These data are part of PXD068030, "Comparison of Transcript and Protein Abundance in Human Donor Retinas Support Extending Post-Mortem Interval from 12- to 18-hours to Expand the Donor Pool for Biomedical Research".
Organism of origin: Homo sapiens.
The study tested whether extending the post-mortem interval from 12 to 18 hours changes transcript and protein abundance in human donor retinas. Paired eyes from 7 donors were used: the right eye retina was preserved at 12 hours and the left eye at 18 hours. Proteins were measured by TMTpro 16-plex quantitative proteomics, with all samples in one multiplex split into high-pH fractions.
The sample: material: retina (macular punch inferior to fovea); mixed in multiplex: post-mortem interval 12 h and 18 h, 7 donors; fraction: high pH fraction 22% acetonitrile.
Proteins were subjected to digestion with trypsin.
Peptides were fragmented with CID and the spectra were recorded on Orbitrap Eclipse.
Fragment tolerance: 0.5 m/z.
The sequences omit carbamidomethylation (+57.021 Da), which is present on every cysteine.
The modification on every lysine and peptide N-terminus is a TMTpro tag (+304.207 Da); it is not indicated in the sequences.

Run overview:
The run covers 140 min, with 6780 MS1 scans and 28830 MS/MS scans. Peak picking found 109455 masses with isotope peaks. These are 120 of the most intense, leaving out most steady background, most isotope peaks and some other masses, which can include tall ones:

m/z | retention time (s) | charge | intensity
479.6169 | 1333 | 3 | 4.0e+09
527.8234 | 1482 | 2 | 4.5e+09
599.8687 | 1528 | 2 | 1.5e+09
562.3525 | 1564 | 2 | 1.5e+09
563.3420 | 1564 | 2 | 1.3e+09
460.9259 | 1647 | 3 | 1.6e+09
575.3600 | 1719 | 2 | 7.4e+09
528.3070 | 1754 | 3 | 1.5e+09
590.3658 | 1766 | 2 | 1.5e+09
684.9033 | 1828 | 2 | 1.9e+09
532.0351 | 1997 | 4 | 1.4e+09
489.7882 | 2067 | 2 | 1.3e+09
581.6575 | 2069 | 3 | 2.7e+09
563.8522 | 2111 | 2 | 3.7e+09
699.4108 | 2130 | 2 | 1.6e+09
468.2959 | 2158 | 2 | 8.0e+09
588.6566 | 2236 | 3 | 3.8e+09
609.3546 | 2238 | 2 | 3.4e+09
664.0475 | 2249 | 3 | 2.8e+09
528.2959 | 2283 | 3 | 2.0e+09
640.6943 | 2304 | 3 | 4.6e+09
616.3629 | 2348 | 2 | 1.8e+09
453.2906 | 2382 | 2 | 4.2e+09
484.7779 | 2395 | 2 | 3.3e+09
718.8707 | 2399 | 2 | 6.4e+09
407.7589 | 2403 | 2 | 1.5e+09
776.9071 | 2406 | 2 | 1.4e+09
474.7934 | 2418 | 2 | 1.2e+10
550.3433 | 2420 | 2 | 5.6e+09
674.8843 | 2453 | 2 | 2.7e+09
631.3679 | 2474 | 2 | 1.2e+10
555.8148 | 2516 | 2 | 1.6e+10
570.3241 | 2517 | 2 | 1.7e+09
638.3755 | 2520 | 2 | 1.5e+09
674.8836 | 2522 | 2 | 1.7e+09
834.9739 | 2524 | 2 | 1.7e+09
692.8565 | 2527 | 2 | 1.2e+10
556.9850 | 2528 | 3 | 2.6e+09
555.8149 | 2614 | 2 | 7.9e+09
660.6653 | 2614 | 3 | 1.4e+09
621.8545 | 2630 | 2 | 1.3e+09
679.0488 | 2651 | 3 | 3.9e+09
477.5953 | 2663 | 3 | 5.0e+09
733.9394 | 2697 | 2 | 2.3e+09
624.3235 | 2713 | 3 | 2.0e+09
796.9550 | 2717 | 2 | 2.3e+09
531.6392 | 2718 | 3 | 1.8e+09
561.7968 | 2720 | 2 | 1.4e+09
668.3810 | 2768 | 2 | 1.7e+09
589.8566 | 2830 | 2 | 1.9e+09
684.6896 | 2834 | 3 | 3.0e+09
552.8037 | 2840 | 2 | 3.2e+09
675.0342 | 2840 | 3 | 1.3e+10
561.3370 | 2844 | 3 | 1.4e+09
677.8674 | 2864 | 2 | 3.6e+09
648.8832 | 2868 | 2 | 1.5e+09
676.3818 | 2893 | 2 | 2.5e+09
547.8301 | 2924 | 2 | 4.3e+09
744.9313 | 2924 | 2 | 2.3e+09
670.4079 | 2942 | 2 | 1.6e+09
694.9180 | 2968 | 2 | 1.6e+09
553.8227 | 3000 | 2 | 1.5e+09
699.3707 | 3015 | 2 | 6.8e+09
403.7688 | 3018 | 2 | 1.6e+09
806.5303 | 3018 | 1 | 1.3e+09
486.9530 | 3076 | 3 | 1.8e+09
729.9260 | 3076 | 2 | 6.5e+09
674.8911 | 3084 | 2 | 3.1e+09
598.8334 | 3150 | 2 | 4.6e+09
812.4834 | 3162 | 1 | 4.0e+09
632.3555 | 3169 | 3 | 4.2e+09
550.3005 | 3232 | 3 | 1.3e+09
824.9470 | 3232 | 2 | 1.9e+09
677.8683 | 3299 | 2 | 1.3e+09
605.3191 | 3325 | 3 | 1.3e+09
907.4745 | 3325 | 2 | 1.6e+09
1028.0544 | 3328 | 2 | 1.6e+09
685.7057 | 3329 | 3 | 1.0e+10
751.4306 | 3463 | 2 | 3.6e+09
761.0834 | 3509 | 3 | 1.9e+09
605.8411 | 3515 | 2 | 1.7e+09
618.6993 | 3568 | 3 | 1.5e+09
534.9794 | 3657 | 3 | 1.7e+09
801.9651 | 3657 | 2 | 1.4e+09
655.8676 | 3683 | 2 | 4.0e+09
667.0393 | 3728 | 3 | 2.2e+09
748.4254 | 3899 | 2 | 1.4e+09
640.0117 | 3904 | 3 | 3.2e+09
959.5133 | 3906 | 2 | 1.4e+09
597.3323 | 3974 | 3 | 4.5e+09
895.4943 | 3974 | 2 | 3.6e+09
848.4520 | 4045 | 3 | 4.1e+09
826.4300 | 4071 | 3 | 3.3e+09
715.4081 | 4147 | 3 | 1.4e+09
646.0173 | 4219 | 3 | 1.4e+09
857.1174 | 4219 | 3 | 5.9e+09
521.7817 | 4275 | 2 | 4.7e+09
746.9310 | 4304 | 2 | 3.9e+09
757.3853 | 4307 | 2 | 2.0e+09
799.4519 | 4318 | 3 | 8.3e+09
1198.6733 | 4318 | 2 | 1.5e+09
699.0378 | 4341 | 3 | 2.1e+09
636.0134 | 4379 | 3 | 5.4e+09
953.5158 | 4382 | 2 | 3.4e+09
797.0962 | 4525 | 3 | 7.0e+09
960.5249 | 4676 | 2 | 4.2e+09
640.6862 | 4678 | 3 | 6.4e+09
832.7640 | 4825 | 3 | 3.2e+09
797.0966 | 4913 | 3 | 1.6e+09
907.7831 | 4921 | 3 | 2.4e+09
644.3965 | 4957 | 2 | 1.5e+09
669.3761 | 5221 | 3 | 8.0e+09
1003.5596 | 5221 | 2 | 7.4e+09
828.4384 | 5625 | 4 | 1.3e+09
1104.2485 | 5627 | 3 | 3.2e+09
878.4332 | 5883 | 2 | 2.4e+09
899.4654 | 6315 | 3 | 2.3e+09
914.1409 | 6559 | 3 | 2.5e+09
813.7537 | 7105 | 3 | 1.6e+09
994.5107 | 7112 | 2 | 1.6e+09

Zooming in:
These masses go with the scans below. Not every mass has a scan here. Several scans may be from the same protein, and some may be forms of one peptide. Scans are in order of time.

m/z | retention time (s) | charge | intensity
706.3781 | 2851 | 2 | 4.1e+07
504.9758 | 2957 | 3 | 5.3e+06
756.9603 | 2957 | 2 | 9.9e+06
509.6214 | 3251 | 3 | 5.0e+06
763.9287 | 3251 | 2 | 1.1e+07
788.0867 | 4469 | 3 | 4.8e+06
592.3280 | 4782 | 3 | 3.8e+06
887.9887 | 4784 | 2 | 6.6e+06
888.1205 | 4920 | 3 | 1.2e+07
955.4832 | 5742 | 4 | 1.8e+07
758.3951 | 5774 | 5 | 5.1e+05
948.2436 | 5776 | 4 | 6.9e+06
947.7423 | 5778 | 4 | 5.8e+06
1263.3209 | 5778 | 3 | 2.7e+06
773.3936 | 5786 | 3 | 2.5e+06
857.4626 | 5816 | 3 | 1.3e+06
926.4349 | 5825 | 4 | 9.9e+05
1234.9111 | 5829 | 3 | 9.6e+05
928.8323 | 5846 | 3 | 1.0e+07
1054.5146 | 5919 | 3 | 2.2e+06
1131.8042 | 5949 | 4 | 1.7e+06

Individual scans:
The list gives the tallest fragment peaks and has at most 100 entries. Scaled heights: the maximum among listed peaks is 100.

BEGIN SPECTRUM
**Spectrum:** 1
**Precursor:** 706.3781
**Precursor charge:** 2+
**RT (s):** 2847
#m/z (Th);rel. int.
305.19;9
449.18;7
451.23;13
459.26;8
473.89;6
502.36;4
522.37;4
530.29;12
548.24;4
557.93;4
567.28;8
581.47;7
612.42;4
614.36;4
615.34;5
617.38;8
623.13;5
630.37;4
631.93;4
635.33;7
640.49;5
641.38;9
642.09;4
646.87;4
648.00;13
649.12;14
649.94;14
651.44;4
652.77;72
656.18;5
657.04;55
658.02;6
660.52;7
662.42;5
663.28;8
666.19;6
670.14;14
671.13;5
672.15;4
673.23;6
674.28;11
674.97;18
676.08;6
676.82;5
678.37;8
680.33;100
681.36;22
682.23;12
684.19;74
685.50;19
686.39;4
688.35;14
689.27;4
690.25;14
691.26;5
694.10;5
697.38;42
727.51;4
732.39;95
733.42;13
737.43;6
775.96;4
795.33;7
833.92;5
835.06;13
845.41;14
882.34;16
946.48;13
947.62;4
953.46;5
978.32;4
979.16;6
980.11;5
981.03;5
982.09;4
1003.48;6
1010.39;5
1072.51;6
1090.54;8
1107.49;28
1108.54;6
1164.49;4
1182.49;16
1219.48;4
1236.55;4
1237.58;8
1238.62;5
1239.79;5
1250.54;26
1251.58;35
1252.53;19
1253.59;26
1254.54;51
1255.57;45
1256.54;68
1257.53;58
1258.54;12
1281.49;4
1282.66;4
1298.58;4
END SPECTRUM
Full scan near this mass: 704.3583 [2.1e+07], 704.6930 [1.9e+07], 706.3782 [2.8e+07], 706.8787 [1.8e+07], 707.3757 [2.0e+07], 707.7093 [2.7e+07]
Assigned peaks: 305.19 = y2-17 | 449.18 = y4-17 | 459.26 = b2 | 502.36 = a3 | 530.29 = b3 | 567.28 = y5 | 617.38 = b4 | 662.42 = y6-18 | 663.28 = y6-17 | 680.33 = y6 | 681.36 = y6 iso1 | 697.38 = precursor-18^2 | 732.39 = b5 | 733.42 = b5 iso1 | 795.33 = y7 | 845.41 = b6 | 882.34 = y8 | 946.48 = b7 | 947.62 = b7 iso1 | 953.46 = y9 | 1003.48 = b8 | 1010.39 = y10 | 1072.51 = b9-18 | 1090.54 = b9 | 1237.58 = b10 | 1238.62 = b10 iso1
Assignment: PGASDLTGSFR
Certainty: almost certain

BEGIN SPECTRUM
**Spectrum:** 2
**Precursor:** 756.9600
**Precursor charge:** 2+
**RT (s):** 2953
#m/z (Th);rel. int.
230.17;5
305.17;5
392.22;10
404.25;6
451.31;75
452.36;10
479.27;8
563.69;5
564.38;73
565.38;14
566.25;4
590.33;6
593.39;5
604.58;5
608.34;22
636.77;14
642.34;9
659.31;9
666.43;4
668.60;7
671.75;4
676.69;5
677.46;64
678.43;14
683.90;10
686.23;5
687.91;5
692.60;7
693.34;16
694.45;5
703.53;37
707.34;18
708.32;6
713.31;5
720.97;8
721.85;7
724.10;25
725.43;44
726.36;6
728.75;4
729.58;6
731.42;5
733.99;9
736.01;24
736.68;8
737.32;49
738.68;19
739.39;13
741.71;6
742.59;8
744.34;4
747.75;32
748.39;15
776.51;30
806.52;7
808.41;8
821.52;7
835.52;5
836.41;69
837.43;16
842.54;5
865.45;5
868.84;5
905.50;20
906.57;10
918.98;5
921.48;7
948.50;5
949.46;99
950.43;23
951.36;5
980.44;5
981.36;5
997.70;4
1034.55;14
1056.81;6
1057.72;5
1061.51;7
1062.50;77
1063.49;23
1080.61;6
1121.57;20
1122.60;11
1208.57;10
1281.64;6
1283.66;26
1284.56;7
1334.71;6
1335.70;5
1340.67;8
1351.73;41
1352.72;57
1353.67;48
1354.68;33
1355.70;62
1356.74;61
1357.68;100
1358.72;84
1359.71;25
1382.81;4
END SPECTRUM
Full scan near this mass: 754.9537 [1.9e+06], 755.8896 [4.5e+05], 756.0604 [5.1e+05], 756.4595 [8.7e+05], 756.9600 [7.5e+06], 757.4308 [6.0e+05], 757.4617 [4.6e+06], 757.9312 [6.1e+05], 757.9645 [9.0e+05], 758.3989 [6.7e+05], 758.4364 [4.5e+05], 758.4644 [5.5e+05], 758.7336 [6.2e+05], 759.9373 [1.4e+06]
Assigned peaks: 392.22 = b1 | 451.31 = y1 | 452.36 = y1 iso1 | 479.27 = b2 | 564.38 = y2 | 565.38 = y2 iso1 | 590.33 = b3-18 | 608.34 = b3 | 677.46 = y3 | 678.43 = y3 iso1 | 737.32 = b4 | 747.75 = precursor-18^2 | 776.51 = y4 | 808.41 = a5 | 836.41 = b5 | 837.43 = b5 iso1 | 905.50 = y5 | 906.57 = y5 iso1 | 921.48 = a6 | 949.46 = b6 | 950.43 = b6 iso1 | 1034.55 = y6 | 1062.50 = b7 | 1063.49 = b7 iso1 | 1121.57 = y7 | 1122.60 = y7 iso1
Assignment: SSEEVILK
Certainty: almost certain

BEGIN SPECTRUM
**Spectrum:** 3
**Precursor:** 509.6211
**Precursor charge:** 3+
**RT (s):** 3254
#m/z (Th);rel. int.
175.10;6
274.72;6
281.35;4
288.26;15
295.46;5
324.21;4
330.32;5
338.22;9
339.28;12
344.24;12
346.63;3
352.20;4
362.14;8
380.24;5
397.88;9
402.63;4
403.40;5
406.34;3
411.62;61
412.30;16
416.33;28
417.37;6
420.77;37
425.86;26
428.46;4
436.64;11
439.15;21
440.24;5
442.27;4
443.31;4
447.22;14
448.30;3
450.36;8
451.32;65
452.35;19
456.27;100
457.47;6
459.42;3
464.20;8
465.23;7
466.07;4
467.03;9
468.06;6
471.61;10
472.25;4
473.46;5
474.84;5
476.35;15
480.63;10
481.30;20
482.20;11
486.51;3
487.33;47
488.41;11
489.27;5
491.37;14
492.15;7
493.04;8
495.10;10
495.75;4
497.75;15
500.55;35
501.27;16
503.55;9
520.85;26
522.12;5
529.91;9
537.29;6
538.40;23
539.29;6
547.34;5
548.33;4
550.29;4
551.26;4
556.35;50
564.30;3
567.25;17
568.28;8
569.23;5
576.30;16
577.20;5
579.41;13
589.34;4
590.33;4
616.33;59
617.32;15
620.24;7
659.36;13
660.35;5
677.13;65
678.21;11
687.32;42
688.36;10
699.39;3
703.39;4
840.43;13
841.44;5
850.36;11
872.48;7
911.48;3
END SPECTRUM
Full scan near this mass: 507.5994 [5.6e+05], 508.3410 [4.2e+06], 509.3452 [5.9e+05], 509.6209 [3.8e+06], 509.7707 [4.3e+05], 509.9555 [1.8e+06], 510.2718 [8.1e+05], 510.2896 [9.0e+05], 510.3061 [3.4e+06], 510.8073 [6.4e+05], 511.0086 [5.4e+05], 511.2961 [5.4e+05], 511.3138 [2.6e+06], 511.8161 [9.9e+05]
Assigned peaks: 175.10 = y1 | 288.26 = y2 | 344.24 = y6^2 | 411.62 = b5-18^2 | 416.33 = y3 | 417.37 = y3 iso1 | 420.77 = b5^2 | 425.86 = y7^2 | 456.27 = b6^2 | 476.35 = y8^2 | 487.33 = y4 | 488.41 = y4 iso1 | 520.85 = b7^2 | 556.35 = b8^2 | 576.30 = b3 or y10^2 | 616.33 = y5 | 617.32 = y5 iso1 | 659.36 = b4-18 | 660.35 = b4-18 iso1 | 677.13 = b10^2 | 687.32 = y6 | 688.36 = y6 iso1 | 840.43 = b5 | 841.44 = b5 iso1 | 850.36 = y7 | 911.48 = b6
Assignment: ASLTYAEAQLR
Certainty: almost certain

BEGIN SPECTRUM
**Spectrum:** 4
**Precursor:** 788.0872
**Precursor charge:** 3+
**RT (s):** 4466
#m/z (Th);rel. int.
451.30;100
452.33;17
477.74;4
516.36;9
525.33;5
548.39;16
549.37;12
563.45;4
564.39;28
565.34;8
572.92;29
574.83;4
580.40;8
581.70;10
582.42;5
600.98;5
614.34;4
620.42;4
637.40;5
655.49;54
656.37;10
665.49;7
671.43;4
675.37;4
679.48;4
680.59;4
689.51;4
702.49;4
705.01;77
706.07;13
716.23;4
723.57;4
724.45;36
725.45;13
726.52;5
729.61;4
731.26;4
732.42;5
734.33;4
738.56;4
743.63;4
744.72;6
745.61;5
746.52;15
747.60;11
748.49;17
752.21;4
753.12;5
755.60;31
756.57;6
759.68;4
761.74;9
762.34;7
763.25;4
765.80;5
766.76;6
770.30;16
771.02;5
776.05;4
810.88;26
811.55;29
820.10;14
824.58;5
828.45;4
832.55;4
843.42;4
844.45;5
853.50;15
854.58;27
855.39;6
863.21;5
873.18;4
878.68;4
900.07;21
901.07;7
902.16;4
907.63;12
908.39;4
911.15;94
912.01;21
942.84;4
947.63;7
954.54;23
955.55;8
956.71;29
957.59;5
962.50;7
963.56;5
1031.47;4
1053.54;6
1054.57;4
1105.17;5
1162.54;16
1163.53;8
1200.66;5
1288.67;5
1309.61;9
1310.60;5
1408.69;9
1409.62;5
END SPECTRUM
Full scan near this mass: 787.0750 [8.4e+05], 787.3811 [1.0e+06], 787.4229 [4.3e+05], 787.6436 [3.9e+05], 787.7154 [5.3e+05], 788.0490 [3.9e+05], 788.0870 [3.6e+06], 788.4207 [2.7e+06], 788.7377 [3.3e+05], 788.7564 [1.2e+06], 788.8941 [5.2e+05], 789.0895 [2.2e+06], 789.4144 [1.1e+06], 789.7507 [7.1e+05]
Assigned peaks: 451.30 = y1 | 452.33 = y1 iso1 | 516.36 = b7-18^2 | 564.39 = y2 | 565.34 = y2 iso1 | 572.92 = b8-18^2 | 581.70 = b8^2 | 600.98 = y7^2 | 655.49 = b9^2 | 705.01 = b10^2 | 724.45 = y3 | 725.45 = y3 iso1 | 746.52 = b11-18^2 | 755.60 = b11^2 | 810.88 = b12-18^2 | 820.10 = b12^2 | 853.50 = y4 | 900.07 = b13^2 | 954.54 = y5 | 955.55 = y5 iso1 | 956.71 = b14^2 | 962.50 = b6 | 963.56 = b6 iso1 | 1031.47 = b7-18 | 1053.54 = y6 | 1054.57 = y6 iso1 | 1162.54 = b8 | 1163.53 = b8 iso1 | 1200.66 = y7 | 1309.61 = b9 | 1310.60 = b9 iso1 | 1408.69 = b10 | 1409.62 = b10 iso1
Assignment: AEEEAQSLFVTECIK
Certainty: almost certain

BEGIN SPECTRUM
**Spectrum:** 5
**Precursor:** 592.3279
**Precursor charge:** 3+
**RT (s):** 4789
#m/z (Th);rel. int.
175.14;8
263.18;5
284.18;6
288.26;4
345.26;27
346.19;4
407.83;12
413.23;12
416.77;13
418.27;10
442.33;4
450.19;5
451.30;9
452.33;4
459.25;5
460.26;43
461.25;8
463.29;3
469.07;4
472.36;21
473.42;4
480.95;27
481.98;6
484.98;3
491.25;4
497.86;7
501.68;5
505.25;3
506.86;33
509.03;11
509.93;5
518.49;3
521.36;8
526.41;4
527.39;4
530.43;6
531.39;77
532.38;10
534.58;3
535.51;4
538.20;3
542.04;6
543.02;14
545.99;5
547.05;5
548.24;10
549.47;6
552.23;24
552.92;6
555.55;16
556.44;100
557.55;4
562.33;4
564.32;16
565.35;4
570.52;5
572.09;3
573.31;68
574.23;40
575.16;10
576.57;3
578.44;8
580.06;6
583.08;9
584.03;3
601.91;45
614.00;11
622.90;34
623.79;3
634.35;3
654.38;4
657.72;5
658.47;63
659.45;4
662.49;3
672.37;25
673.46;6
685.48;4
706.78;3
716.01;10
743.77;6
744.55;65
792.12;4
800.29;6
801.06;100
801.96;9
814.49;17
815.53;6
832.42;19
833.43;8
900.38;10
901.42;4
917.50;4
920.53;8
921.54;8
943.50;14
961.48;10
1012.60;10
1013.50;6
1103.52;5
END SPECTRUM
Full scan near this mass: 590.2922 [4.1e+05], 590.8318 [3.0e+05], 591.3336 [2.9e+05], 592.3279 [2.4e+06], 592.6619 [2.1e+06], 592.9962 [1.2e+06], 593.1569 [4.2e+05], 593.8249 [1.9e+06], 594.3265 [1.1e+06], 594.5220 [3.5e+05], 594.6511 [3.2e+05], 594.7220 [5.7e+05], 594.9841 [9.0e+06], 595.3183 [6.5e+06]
Assigned peaks: 175.14 = y1 | 288.26 = y2 | 345.26 = y3 | 407.83 = y7-18^2 or b5^2 | 416.77 = y7^2 | 418.27 = b1 | 460.26 = y4 | 461.25 = y4 iso1 | 472.36 = b6^2 or y8-18^2 | 531.39 = b2 | 532.38 = b2 iso1 | 552.23 = b7^2 | 573.31 = y5 | 601.91 = b8^2 | 614.00 = y11-18^2 | 622.90 = y11^2 | 658.47 = b9^2 | 672.37 = y6 | 673.46 = y6 iso1 | 685.48 = b4 | 716.01 = b10^2 | 744.55 = b11^2 | 801.06 = b12^2 | 814.49 = b5 | 815.53 = b5 iso1 | 832.42 = y7 | 833.43 = y7 iso1 | 943.50 = b6 | 961.48 = y8 | 1103.52 = b7
Assignment: LLPGEECVLDGLR
Certainty: almost certain

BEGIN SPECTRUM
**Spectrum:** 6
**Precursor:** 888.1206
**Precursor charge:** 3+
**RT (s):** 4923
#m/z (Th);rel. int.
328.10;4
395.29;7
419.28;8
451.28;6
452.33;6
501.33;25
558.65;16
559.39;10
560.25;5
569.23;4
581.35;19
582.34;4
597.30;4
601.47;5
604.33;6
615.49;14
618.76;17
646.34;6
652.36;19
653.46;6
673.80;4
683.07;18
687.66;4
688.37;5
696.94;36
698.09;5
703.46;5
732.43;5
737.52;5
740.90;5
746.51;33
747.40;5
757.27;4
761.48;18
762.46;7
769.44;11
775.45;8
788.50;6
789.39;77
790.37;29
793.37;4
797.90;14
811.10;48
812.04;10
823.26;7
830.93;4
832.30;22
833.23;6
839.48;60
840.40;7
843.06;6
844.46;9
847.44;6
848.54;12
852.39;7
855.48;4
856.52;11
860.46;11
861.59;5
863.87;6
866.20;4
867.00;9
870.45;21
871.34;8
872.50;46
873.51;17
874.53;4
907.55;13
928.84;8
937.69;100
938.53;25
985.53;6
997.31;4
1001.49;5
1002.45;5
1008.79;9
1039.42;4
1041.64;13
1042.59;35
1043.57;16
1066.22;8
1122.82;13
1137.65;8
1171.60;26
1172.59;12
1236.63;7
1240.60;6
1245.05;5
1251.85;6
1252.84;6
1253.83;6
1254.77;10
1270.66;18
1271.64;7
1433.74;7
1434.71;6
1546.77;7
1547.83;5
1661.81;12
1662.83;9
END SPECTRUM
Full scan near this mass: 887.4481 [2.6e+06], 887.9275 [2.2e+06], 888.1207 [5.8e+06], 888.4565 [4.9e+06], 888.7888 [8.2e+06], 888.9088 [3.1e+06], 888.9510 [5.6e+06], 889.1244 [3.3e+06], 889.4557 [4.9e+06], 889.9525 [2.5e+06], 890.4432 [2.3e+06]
Assigned peaks: 395.29 = b4^2 | 419.28 = y3 | 501.33 = b6^2 | 558.65 = b7^2 | 581.35 = b2 | 582.34 = b2 iso1 | 615.49 = b8^2 | 646.34 = y5 | 652.36 = b3 | 653.46 = b3 iso1 | 696.94 = b9^2 | 746.51 = b10^2 | 775.45 = y6 | 789.39 = b4 | 790.37 = b4 iso1 | 811.10 = b11^2 | 839.48 = b12^2 | 855.48 = y7-17 | 872.50 = y7 | 873.51 = y7 iso1 | 937.69 = y16^2 | 985.53 = y8 | 1001.49 = b6 | 1041.64 = y18^2 | 1042.59 = y9 | 1043.57 = y9 iso1 | 1066.22 = b16^2 | 1122.82 = b17^2 | 1171.60 = y10 | 1172.59 = y10 iso1 | 1270.66 = y11 | 1271.64 = y11 iso1 | 1433.74 = y12 | 1434.71 = y12 iso1 | 1546.77 = y13 | 1547.83 = y13 iso1 | 1661.81 = y14 | 1662.83 = y14 iso1
Assignment: FEAHPN[Deamidated]DLYVEGLPENIPFR
Certainty: highly likely

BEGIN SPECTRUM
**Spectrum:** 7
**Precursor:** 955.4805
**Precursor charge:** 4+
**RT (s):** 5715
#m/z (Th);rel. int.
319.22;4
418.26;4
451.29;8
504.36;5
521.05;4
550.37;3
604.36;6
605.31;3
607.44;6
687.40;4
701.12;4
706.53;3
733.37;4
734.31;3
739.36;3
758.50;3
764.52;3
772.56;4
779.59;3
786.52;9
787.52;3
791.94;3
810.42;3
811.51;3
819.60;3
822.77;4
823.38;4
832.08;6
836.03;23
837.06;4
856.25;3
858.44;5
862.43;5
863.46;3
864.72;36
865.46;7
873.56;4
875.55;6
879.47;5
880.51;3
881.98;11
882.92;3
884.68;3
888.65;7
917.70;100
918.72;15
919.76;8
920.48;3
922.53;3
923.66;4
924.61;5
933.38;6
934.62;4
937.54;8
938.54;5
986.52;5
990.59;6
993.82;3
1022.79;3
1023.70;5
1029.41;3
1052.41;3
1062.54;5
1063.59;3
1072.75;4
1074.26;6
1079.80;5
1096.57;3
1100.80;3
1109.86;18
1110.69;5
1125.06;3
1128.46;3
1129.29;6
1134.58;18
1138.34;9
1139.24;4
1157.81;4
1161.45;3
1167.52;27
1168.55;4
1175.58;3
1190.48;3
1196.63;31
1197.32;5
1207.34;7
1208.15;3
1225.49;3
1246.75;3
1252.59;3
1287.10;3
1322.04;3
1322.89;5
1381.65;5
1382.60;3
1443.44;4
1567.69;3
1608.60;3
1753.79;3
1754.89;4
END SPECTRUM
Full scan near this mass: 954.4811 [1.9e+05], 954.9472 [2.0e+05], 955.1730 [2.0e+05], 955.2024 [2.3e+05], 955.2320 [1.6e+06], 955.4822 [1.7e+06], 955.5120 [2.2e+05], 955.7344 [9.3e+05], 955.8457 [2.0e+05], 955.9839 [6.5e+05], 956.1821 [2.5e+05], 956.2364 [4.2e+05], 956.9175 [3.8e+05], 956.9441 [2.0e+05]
Assigned peaks: 319.22 = y3 | 418.26 = y4 | 604.36 = y5 | 733.37 = y6 | 772.56 = y14^2 | 836.03 = b9^2 | 862.43 = y7 | 863.46 = y7 iso1 | 917.70 = b10^2 | 922.53 = b3-17 | 933.38 = y8 | 1062.54 = y9 | 1063.59 = y9 iso1 | 1109.86 = b14^2 | 1138.34 = b15^2 | 1175.58 = y10
Assignment: KSDLFQDDLYPDTAGPEAALEAEEWVSGR selected as M+1
Certainty: about even

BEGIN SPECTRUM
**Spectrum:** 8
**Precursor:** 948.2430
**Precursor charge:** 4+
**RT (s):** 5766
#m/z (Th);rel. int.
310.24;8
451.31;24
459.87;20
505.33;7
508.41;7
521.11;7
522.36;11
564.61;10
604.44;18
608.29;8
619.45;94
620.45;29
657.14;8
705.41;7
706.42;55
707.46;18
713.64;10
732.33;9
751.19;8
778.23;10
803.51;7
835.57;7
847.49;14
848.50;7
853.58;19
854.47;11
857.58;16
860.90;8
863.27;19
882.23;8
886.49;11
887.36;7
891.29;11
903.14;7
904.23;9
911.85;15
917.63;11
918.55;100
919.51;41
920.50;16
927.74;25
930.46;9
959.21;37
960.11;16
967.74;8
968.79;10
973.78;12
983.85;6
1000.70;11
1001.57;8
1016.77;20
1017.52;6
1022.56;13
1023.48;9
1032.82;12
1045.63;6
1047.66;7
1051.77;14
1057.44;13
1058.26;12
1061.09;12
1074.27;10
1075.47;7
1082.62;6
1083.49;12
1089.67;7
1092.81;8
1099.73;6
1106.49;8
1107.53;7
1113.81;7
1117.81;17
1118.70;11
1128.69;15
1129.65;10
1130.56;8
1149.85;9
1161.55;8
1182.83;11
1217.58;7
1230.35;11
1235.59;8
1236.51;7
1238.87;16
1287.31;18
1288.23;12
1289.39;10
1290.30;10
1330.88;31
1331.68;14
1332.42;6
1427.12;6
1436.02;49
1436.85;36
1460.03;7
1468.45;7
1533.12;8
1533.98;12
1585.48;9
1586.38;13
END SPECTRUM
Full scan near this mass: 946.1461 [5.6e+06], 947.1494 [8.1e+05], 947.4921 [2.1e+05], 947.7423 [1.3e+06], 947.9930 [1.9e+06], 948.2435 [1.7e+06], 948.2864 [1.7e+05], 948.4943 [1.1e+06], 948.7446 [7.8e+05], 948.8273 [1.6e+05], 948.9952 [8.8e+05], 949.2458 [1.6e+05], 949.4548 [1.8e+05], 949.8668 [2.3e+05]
Assigned peaks: 310.24 = y3^2 | 451.31 = y1 | 522.36 = y2 | 604.44 = b3 | 619.45 = y3 | 620.45 = y3 iso1 | 706.42 = y4 | 707.46 = y4 iso1 | 713.64 = y10^2 | 835.57 = y5-18 | 847.49 = b5 | 848.50 = b5 iso1 | 853.58 = y5 | 854.47 = y5 iso1 | 918.55 = b6 | 919.51 = b6 iso1 | 927.74 = y14^2 | 959.21 = b15-18^2 | 1032.82 = b16^2 | 1061.09 = b17^2 | 1082.62 = y7 | 1117.81 = b18^2 | 1128.69 = b8 | 1129.65 = b8 iso1 | 1149.85 = y18^2 | 1238.87 = b20^2 | 1287.31 = y20^2 | 1330.88 = y21^2 | 1436.02 = y23^2 | 1468.45 = b24^2 | 1585.48 = b26^2
Assignment: SLVQDAPLSDCTETIEGLELTEQTFSPAK selected as M+2
Certainty: almost certain

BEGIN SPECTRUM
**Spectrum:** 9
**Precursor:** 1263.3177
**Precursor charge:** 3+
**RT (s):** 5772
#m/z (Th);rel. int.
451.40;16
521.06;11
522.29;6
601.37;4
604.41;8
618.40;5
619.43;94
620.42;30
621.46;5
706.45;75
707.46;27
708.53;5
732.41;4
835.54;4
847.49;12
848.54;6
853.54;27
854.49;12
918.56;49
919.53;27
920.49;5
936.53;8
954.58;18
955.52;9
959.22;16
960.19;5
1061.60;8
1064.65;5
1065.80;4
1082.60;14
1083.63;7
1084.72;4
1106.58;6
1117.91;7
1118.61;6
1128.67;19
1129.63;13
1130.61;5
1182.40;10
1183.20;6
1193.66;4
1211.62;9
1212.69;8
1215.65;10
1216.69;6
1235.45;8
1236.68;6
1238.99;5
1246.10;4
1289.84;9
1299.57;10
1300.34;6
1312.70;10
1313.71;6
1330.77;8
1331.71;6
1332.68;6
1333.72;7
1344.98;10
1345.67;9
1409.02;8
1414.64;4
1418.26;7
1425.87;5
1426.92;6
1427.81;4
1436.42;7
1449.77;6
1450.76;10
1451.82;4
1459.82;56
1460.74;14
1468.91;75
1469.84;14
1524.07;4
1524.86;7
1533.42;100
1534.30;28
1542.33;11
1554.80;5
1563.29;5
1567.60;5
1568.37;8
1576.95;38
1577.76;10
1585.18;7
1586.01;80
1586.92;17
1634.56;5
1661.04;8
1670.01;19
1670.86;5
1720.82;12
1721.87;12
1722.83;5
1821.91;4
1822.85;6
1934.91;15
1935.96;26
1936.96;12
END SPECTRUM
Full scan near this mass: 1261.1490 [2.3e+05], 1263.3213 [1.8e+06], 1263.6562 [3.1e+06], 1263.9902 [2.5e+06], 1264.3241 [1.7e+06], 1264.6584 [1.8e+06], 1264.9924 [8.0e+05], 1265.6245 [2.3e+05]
Assigned peaks: 451.40 = y1 | 604.41 = b3 | 619.43 = y3 | 620.42 = y3 iso1 | 706.45 = y4 | 707.46 = y4 iso1 | 732.41 = b4 | 835.54 = y5-18 | 847.49 = b5 | 848.54 = b5 iso1 | 853.54 = y5 | 854.49 = y5 iso1 | 918.56 = b6 | 919.53 = b6 iso1 | 936.53 = y6-18 | 954.58 = y6 | 955.52 = y6 iso1 | 959.22 = b15-18^2 | 1064.65 = y7-18 | 1065.80 = y7-18 iso1 | 1082.60 = y7 | 1083.63 = y7 iso1 | 1128.67 = b8 | 1129.63 = b8 iso1 | 1182.40 = b19^2 | 1193.66 = y8-18 | 1211.62 = y8 | 1212.69 = y8 iso1 | 1215.65 = b9 | 1216.69 = b9 iso1 | 1312.70 = y9 | 1344.98 = b22-18^2 | 1425.87 = y10 | 1554.80 = y11 | 1720.82 = b13 | 1721.87 = b13 iso1 | 1821.91 = b14 | 1934.91 = b15
Assignment: SLVQDAPLSDCTETIEGLELTEQTFSPAK
Certainty: almost certain

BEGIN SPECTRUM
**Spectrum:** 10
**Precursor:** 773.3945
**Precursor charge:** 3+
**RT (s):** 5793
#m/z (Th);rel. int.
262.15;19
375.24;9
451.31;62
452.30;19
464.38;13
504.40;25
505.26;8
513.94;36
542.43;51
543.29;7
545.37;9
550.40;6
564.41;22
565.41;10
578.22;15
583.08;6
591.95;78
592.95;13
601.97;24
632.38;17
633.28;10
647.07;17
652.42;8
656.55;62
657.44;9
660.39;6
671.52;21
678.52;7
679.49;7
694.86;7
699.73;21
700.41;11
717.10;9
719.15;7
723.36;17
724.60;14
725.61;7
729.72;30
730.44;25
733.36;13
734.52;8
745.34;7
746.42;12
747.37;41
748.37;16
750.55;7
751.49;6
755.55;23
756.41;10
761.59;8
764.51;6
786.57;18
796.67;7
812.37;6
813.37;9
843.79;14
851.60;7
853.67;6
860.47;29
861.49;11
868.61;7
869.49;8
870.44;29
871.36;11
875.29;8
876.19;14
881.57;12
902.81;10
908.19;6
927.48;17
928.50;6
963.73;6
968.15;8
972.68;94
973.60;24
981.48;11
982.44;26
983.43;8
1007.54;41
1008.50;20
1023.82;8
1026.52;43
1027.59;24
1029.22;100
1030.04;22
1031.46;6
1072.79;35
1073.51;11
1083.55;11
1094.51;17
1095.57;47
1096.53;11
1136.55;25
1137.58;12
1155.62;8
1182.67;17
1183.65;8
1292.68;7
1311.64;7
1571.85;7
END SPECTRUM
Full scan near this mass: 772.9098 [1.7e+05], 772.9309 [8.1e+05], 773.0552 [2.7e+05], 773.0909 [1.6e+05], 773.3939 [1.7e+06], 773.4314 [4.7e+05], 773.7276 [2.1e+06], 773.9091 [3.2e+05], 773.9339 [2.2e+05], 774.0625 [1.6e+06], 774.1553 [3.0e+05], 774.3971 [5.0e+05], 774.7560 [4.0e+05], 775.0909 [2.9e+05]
Assigned peaks: 262.15 = y2 | 375.24 = y3 | 504.40 = y4 or y8^2 | 513.94 = b7^2 | 542.43 = b8^2 | 591.95 = b9^2 | 632.38 = y5 | 647.07 = y11^2 | 652.42 = b3 | 656.55 = b10^2 | 723.36 = b4 | 747.37 = y6 | 748.37 = y6 iso1 | 786.57 = b12^2 | 843.79 = b13^2 | 860.47 = y7 | 861.49 = y7 iso1 | 870.44 = b5 | 871.36 = b5 iso1 | 908.19 = b14^2 | 927.48 = b6 | 928.50 = b6 iso1 | 972.68 = b15^2 | 1007.54 = y8 | 1026.52 = b7 | 1027.59 = b7 iso1 | 1029.22 = b16^2 | 1072.79 = b17^2 | 1083.55 = b8 | 1136.55 = y9 | 1137.58 = y9 iso1 | 1182.67 = b9 | 1183.65 = b9 iso1 | 1292.68 = y11 | 1311.64 = b10 | 1571.85 = b12
Assignment: M[Oxidation]AEAFGVGVEFIDQELSR
Certainty: almost certain

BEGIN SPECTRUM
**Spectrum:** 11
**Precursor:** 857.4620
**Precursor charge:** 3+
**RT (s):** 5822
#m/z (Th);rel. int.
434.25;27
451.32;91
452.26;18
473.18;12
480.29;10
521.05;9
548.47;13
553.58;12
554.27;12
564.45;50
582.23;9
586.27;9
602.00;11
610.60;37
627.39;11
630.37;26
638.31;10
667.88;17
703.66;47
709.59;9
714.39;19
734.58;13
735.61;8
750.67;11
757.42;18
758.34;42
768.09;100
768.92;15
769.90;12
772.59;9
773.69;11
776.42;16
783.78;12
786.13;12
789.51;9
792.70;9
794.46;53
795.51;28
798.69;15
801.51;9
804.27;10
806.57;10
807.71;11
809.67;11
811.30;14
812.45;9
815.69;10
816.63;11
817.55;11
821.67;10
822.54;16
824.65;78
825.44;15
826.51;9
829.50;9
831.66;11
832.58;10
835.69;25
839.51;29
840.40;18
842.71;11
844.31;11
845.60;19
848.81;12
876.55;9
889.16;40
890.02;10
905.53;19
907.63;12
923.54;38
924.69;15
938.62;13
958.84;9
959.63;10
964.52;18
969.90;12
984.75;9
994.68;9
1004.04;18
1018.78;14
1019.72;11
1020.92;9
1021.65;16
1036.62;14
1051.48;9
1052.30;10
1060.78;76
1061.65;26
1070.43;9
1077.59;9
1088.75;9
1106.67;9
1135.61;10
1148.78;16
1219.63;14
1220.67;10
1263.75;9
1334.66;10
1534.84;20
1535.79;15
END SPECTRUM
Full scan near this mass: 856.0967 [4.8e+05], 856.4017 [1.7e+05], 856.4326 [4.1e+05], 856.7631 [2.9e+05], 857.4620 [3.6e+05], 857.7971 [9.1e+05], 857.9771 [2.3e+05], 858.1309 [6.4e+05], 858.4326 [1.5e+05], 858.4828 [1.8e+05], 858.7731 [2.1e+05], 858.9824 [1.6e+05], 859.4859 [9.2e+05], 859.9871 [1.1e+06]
Assigned peaks: 434.25 = b1 | 451.32 = y1 | 452.26 = y1 iso1 | 564.45 = y2 | 610.60 = b8^2 | 630.37 = b3 | 703.66 = b10^2 | 768.09 = b11^2 | 776.42 = y4-18 | 794.46 = y4 | 795.51 = y4 iso1 | 806.57 = y11^2 | 824.65 = b12^2 | 889.16 = b13^2 | 905.53 = y5-18 | 923.54 = y5 | 924.69 = y5 iso1 | 959.63 = b6 | 1004.04 = b15^2 | 1036.62 = y6 | 1060.78 = b16^2 | 1106.67 = b7 | 1219.63 = b8 or y8-17 | 1334.66 = b9 or y9-17 | 1534.84 = b11 | 1535.79 = b11 iso1
Assignment: EPVTLDFLDAELEN[Deamidated]DIK
Certainty: almost certain

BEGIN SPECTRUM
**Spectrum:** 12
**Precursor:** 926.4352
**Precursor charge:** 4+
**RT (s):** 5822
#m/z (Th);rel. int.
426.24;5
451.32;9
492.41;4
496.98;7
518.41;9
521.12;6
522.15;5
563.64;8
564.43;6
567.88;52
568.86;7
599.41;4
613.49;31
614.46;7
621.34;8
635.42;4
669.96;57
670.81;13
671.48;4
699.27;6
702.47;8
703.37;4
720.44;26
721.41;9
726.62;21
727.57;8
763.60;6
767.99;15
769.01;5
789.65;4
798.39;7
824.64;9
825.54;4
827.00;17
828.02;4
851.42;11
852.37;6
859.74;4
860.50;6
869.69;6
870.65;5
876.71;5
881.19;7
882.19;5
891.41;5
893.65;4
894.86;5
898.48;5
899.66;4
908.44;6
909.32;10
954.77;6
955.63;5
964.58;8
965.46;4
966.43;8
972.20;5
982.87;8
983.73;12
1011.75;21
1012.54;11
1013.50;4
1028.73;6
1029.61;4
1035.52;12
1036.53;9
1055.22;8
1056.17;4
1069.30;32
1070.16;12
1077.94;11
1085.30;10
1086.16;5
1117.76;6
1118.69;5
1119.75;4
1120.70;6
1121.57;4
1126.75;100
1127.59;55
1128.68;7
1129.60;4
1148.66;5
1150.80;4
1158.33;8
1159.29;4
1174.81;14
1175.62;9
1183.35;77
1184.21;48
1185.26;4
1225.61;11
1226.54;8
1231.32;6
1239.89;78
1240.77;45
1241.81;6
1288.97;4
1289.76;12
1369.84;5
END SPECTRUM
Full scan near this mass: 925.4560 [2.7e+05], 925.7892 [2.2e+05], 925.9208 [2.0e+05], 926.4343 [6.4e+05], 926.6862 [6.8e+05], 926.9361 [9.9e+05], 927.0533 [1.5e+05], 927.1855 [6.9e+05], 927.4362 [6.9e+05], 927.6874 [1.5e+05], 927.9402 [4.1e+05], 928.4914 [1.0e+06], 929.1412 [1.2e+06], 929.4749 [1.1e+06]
Assigned peaks: 613.49 = b8^2 | 621.34 = b3 | 669.96 = b9^2 | 720.44 = b4 | 721.41 = b4 iso1 | 726.62 = b10^2 | 767.99 = y13^2 | 824.64 = y14^2 | 827.00 = y22^3 | 851.42 = b5 or y7 | 1011.75 = y18^2 | 1069.30 = y19^2 | 1085.30 = b17^2 | 1126.75 = y20^2 | 1183.35 = y21^2 | 1225.61 = b8 | 1226.54 = b8 iso1 | 1239.89 = y22^2
Assignment: NSDVMDCVILDDGGFLLMANHDDYTNQIGR
Certainty: almost certain

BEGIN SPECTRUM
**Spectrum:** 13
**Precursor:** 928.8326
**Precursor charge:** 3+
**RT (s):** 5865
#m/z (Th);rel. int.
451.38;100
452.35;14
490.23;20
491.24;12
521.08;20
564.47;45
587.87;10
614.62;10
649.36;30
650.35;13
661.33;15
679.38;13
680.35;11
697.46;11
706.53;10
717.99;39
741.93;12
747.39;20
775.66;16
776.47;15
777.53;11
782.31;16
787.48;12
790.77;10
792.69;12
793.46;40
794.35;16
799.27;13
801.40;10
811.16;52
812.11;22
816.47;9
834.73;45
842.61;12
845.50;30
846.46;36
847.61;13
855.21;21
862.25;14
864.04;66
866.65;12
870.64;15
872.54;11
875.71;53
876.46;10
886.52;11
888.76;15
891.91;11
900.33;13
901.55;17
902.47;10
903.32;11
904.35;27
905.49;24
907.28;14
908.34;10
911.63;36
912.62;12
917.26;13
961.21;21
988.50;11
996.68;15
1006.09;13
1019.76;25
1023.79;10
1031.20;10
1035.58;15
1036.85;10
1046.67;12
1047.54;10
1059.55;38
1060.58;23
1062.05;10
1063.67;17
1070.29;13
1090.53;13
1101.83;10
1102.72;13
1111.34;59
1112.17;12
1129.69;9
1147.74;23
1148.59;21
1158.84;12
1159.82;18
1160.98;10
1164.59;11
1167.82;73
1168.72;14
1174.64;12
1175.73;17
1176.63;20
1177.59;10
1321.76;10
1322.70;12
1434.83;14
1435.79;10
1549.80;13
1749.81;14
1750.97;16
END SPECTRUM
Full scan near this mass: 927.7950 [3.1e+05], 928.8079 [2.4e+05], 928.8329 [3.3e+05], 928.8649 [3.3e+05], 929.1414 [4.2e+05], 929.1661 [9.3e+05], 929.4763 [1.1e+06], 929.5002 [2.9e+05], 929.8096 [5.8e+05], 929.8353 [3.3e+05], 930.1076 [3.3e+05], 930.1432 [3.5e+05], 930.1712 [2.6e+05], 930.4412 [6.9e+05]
Relative to scan 11, this peptide measures about 214.11 Da heavier. The peaks in common include scan 11's y1 and y2. Shifted by that mass, divided by the ion's charge: that scan's b8^2 to 717.99 (b10^2 here), b10^2 to 811.16 (b12^2 here), b13^2 to 996.68 (b15^2 here), b15^2 to 1111.34 (b17^2 here), b16^2 to 1167.82 (b18^2 here).
Assigned peaks: 451.38 = y1 | 452.35 = y1 iso1 | 564.47 = y2 | 649.36 = b3 | 650.35 = b3 iso1 | 661.33 = b9^2 | 679.38 = y3 | 717.99 = b10^2 | 775.66 = b11^2 | 793.46 = y4 | 794.35 = y4 iso1 | 811.16 = b12^2 | 845.50 = b5 | 866.65 = b13-18^2 | 875.71 = b13^2 | 996.68 = b15^2 | 1035.58 = y6 | 1059.55 = b7 | 1060.58 = b7 iso1 | 1111.34 = b17^2 | 1164.59 = y7 | 1167.82 = b18^2 | 1174.64 = b8 | 1321.76 = b9 | 1434.83 = b10 | 1435.79 = b10 iso1 | 1549.80 = b11
Assignment: SQEPVTLDFLDAELENDIK
Certainty: almost certain

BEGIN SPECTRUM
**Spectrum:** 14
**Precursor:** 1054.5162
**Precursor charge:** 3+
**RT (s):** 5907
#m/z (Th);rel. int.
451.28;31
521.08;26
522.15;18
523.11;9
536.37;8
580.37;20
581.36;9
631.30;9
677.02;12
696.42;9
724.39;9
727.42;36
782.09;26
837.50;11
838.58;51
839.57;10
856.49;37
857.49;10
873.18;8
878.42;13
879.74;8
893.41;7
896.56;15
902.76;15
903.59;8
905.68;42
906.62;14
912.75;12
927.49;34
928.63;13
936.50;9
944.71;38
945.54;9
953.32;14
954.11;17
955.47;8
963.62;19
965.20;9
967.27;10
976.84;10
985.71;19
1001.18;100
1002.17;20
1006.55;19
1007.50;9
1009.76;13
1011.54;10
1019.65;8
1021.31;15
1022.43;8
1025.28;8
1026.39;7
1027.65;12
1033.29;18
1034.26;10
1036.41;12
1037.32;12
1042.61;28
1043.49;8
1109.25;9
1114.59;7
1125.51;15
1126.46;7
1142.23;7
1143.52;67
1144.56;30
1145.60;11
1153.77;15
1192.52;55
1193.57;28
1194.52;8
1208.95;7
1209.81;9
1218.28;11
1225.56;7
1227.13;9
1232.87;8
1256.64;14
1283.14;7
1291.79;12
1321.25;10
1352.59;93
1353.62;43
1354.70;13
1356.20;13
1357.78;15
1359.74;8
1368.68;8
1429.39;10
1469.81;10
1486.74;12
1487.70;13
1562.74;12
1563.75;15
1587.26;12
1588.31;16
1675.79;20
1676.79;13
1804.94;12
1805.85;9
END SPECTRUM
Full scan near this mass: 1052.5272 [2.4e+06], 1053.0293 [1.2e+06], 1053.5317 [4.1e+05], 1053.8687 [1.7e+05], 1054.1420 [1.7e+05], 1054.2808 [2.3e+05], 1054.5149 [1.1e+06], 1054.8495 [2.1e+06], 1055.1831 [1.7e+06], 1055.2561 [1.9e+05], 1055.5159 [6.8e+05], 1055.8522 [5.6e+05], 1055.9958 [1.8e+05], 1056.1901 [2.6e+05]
Assigned peaks: 451.28 = y1 | 580.37 = y2 | 581.36 = y2 iso1 | 727.42 = y3 | 782.09 = b11^2 | 838.58 = b12^2 | 856.49 = y4 | 857.49 = y4 iso1 | 878.42 = b6 | 905.68 = y13^2 | 927.49 = y5 | 928.63 = y5 iso1 | 944.71 = b14-18^2 | 985.71 = y14^2 | 1001.18 = b15-18^2 | 1006.55 = b7 | 1007.50 = b7 iso1 | 1042.61 = y6 | 1043.49 = y6 iso1 | 1109.25 = b17-18^2 | 1125.51 = y7-18 | 1126.46 = y7-18 iso1 | 1143.52 = y7 | 1144.56 = y7 iso1 | 1153.77 = b18^2 | 1192.52 = b8 | 1193.57 = b8 iso1 | 1208.95 = b19-18^2 | 1218.28 = b19^2 | 1256.64 = y8 | 1291.79 = b20^2 | 1352.59 = b9 | 1353.62 = b9 iso1 | 1356.20 = b21^2 | 1357.78 = y9 | 1486.74 = y10 | 1487.70 = y10 iso1 | 1562.74 = b11 | 1675.79 = b12 | 1676.79 = b12 iso1 | 1804.94 = b13 | 1805.85 = b13 iso1
Assignment: NTGDADQWCPLLETLTDAEM[Oxidation]EK
Certainty: almost certain

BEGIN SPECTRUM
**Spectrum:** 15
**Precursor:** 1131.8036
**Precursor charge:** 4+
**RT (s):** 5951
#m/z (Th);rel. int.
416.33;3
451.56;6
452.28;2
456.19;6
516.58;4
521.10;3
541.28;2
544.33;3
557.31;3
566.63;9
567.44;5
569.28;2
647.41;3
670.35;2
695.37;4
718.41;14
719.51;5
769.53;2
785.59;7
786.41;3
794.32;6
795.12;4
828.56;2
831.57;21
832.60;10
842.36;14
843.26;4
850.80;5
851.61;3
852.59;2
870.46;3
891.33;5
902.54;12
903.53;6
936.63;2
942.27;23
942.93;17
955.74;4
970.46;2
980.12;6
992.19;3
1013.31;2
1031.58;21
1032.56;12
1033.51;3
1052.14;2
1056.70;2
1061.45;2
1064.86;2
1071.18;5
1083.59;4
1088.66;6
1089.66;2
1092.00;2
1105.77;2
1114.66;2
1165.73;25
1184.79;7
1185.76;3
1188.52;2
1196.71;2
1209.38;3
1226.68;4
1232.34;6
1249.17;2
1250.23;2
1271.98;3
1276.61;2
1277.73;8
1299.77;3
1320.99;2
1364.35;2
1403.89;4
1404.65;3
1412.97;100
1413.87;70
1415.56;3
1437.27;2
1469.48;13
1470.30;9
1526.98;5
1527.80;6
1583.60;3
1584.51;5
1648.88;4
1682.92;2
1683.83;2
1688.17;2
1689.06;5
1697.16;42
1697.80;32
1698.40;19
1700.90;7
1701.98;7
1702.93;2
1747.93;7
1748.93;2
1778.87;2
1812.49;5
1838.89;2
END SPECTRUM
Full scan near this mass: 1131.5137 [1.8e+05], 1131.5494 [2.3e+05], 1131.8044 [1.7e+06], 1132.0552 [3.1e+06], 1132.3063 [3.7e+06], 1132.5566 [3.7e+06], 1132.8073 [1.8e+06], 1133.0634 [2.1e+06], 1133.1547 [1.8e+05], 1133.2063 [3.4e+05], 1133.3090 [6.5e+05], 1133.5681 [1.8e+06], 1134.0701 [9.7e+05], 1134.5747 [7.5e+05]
Assigned peaks: 647.41 = b3 | 695.37 = y3 | 718.41 = b4 | 719.51 = b4 iso1 | 831.57 = b5 | 832.60 = b5 iso1 | 842.36 = y4 | 843.26 = y4 iso1 | 902.54 = b6 | 903.53 = b6 iso1 | 942.27 = y21^3 | 970.46 = y5 | 1031.58 = b7 | 1032.56 = b7 iso1 | 1083.59 = y6 | 1114.66 = b8-18 | 1412.97 = y21^2 | 1469.48 = y22^2 | 1682.92 = b13-18 | 1697.16 = y26^2 | 1700.90 = b13 | 1701.98 = b13 iso1
Assignment: LTQAIAETPENDIPETEVEDDEGWMSHVLQFEDK
Certainty: almost certain

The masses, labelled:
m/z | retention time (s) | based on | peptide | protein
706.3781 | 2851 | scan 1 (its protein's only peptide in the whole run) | PGASDLTGSFR | DPM1 (rests on one peptide)
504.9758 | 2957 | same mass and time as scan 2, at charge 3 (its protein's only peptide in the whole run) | SSEEVILK | THEM4 (rests on one peptide)
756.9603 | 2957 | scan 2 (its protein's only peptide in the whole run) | SSEEVILK | THEM4 (rests on one peptide)
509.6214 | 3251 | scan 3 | ASLTYAEAQLR | DIS3
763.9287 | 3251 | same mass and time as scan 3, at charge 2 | ASLTYAEAQLR | DIS3
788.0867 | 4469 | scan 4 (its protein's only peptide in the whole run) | AEEEAQSLFVTECIK | DOCK9 (rests on one peptide)
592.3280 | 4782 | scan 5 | LLPGEECVLDGLR | SBF1
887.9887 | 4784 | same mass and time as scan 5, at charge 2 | LLPGEECVLDGLR | SBF1
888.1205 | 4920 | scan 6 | FEAHPN[Deamidated]DLYVEGLPENIPFR | GTF2I
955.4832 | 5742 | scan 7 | KSDLFQDDLYPDTAGPEAALEAEEWVSGR selected as M+1 (uncertain) | CORO1B, if the peptide is right
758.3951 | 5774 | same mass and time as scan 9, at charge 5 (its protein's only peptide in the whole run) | SLVQDAPLSDCTETIEGLELTEQTFSPAK | ADD1 (rests on one peptide)
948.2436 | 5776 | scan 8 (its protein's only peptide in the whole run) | SLVQDAPLSDCTETIEGLELTEQTFSPAK selected as M+2 | ADD1 (rests on one peptide)
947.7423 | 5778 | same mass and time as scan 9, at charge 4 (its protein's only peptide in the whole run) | SLVQDAPLSDCTETIEGLELTEQTFSPAK | ADD1 (rests on one peptide)
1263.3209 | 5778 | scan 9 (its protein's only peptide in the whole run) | SLVQDAPLSDCTETIEGLELTEQTFSPAK | ADD1 (rests on one peptide)
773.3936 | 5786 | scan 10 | M[Oxidation]AEAFGVGVEFIDQELSR | PSMD6
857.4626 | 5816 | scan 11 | EPVTLDFLDAELEN[Deamidated]DIK | CACNA2D1
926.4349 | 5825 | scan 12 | NSDVMDCVILDDGGFLLMANHDDYTNQIGR | CACNA2D1
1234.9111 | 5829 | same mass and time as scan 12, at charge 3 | NSDVMDCVILDDGGFLLMANHDDYTNQIGR | CACNA2D1
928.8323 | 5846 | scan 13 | SQEPVTLDFLDAELENDIK | CACNA2D1
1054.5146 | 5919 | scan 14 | NTGDADQWCPLLETLTDAEM[Oxidation]EK | SMARCB1
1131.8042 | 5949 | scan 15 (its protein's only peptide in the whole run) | LTQAIAETPENDIPETEVEDDEGWMSHVLQFEDK | CWC27 (rests on one peptide)

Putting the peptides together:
- Scans 11, 12 and 13: 3 peptides of Voltage-dependent calcium channel subunit alpha-2/delta-1 (CACNA2D1, P54289). These scans cover residues 553-571 and 844-873 of its 1103 residues.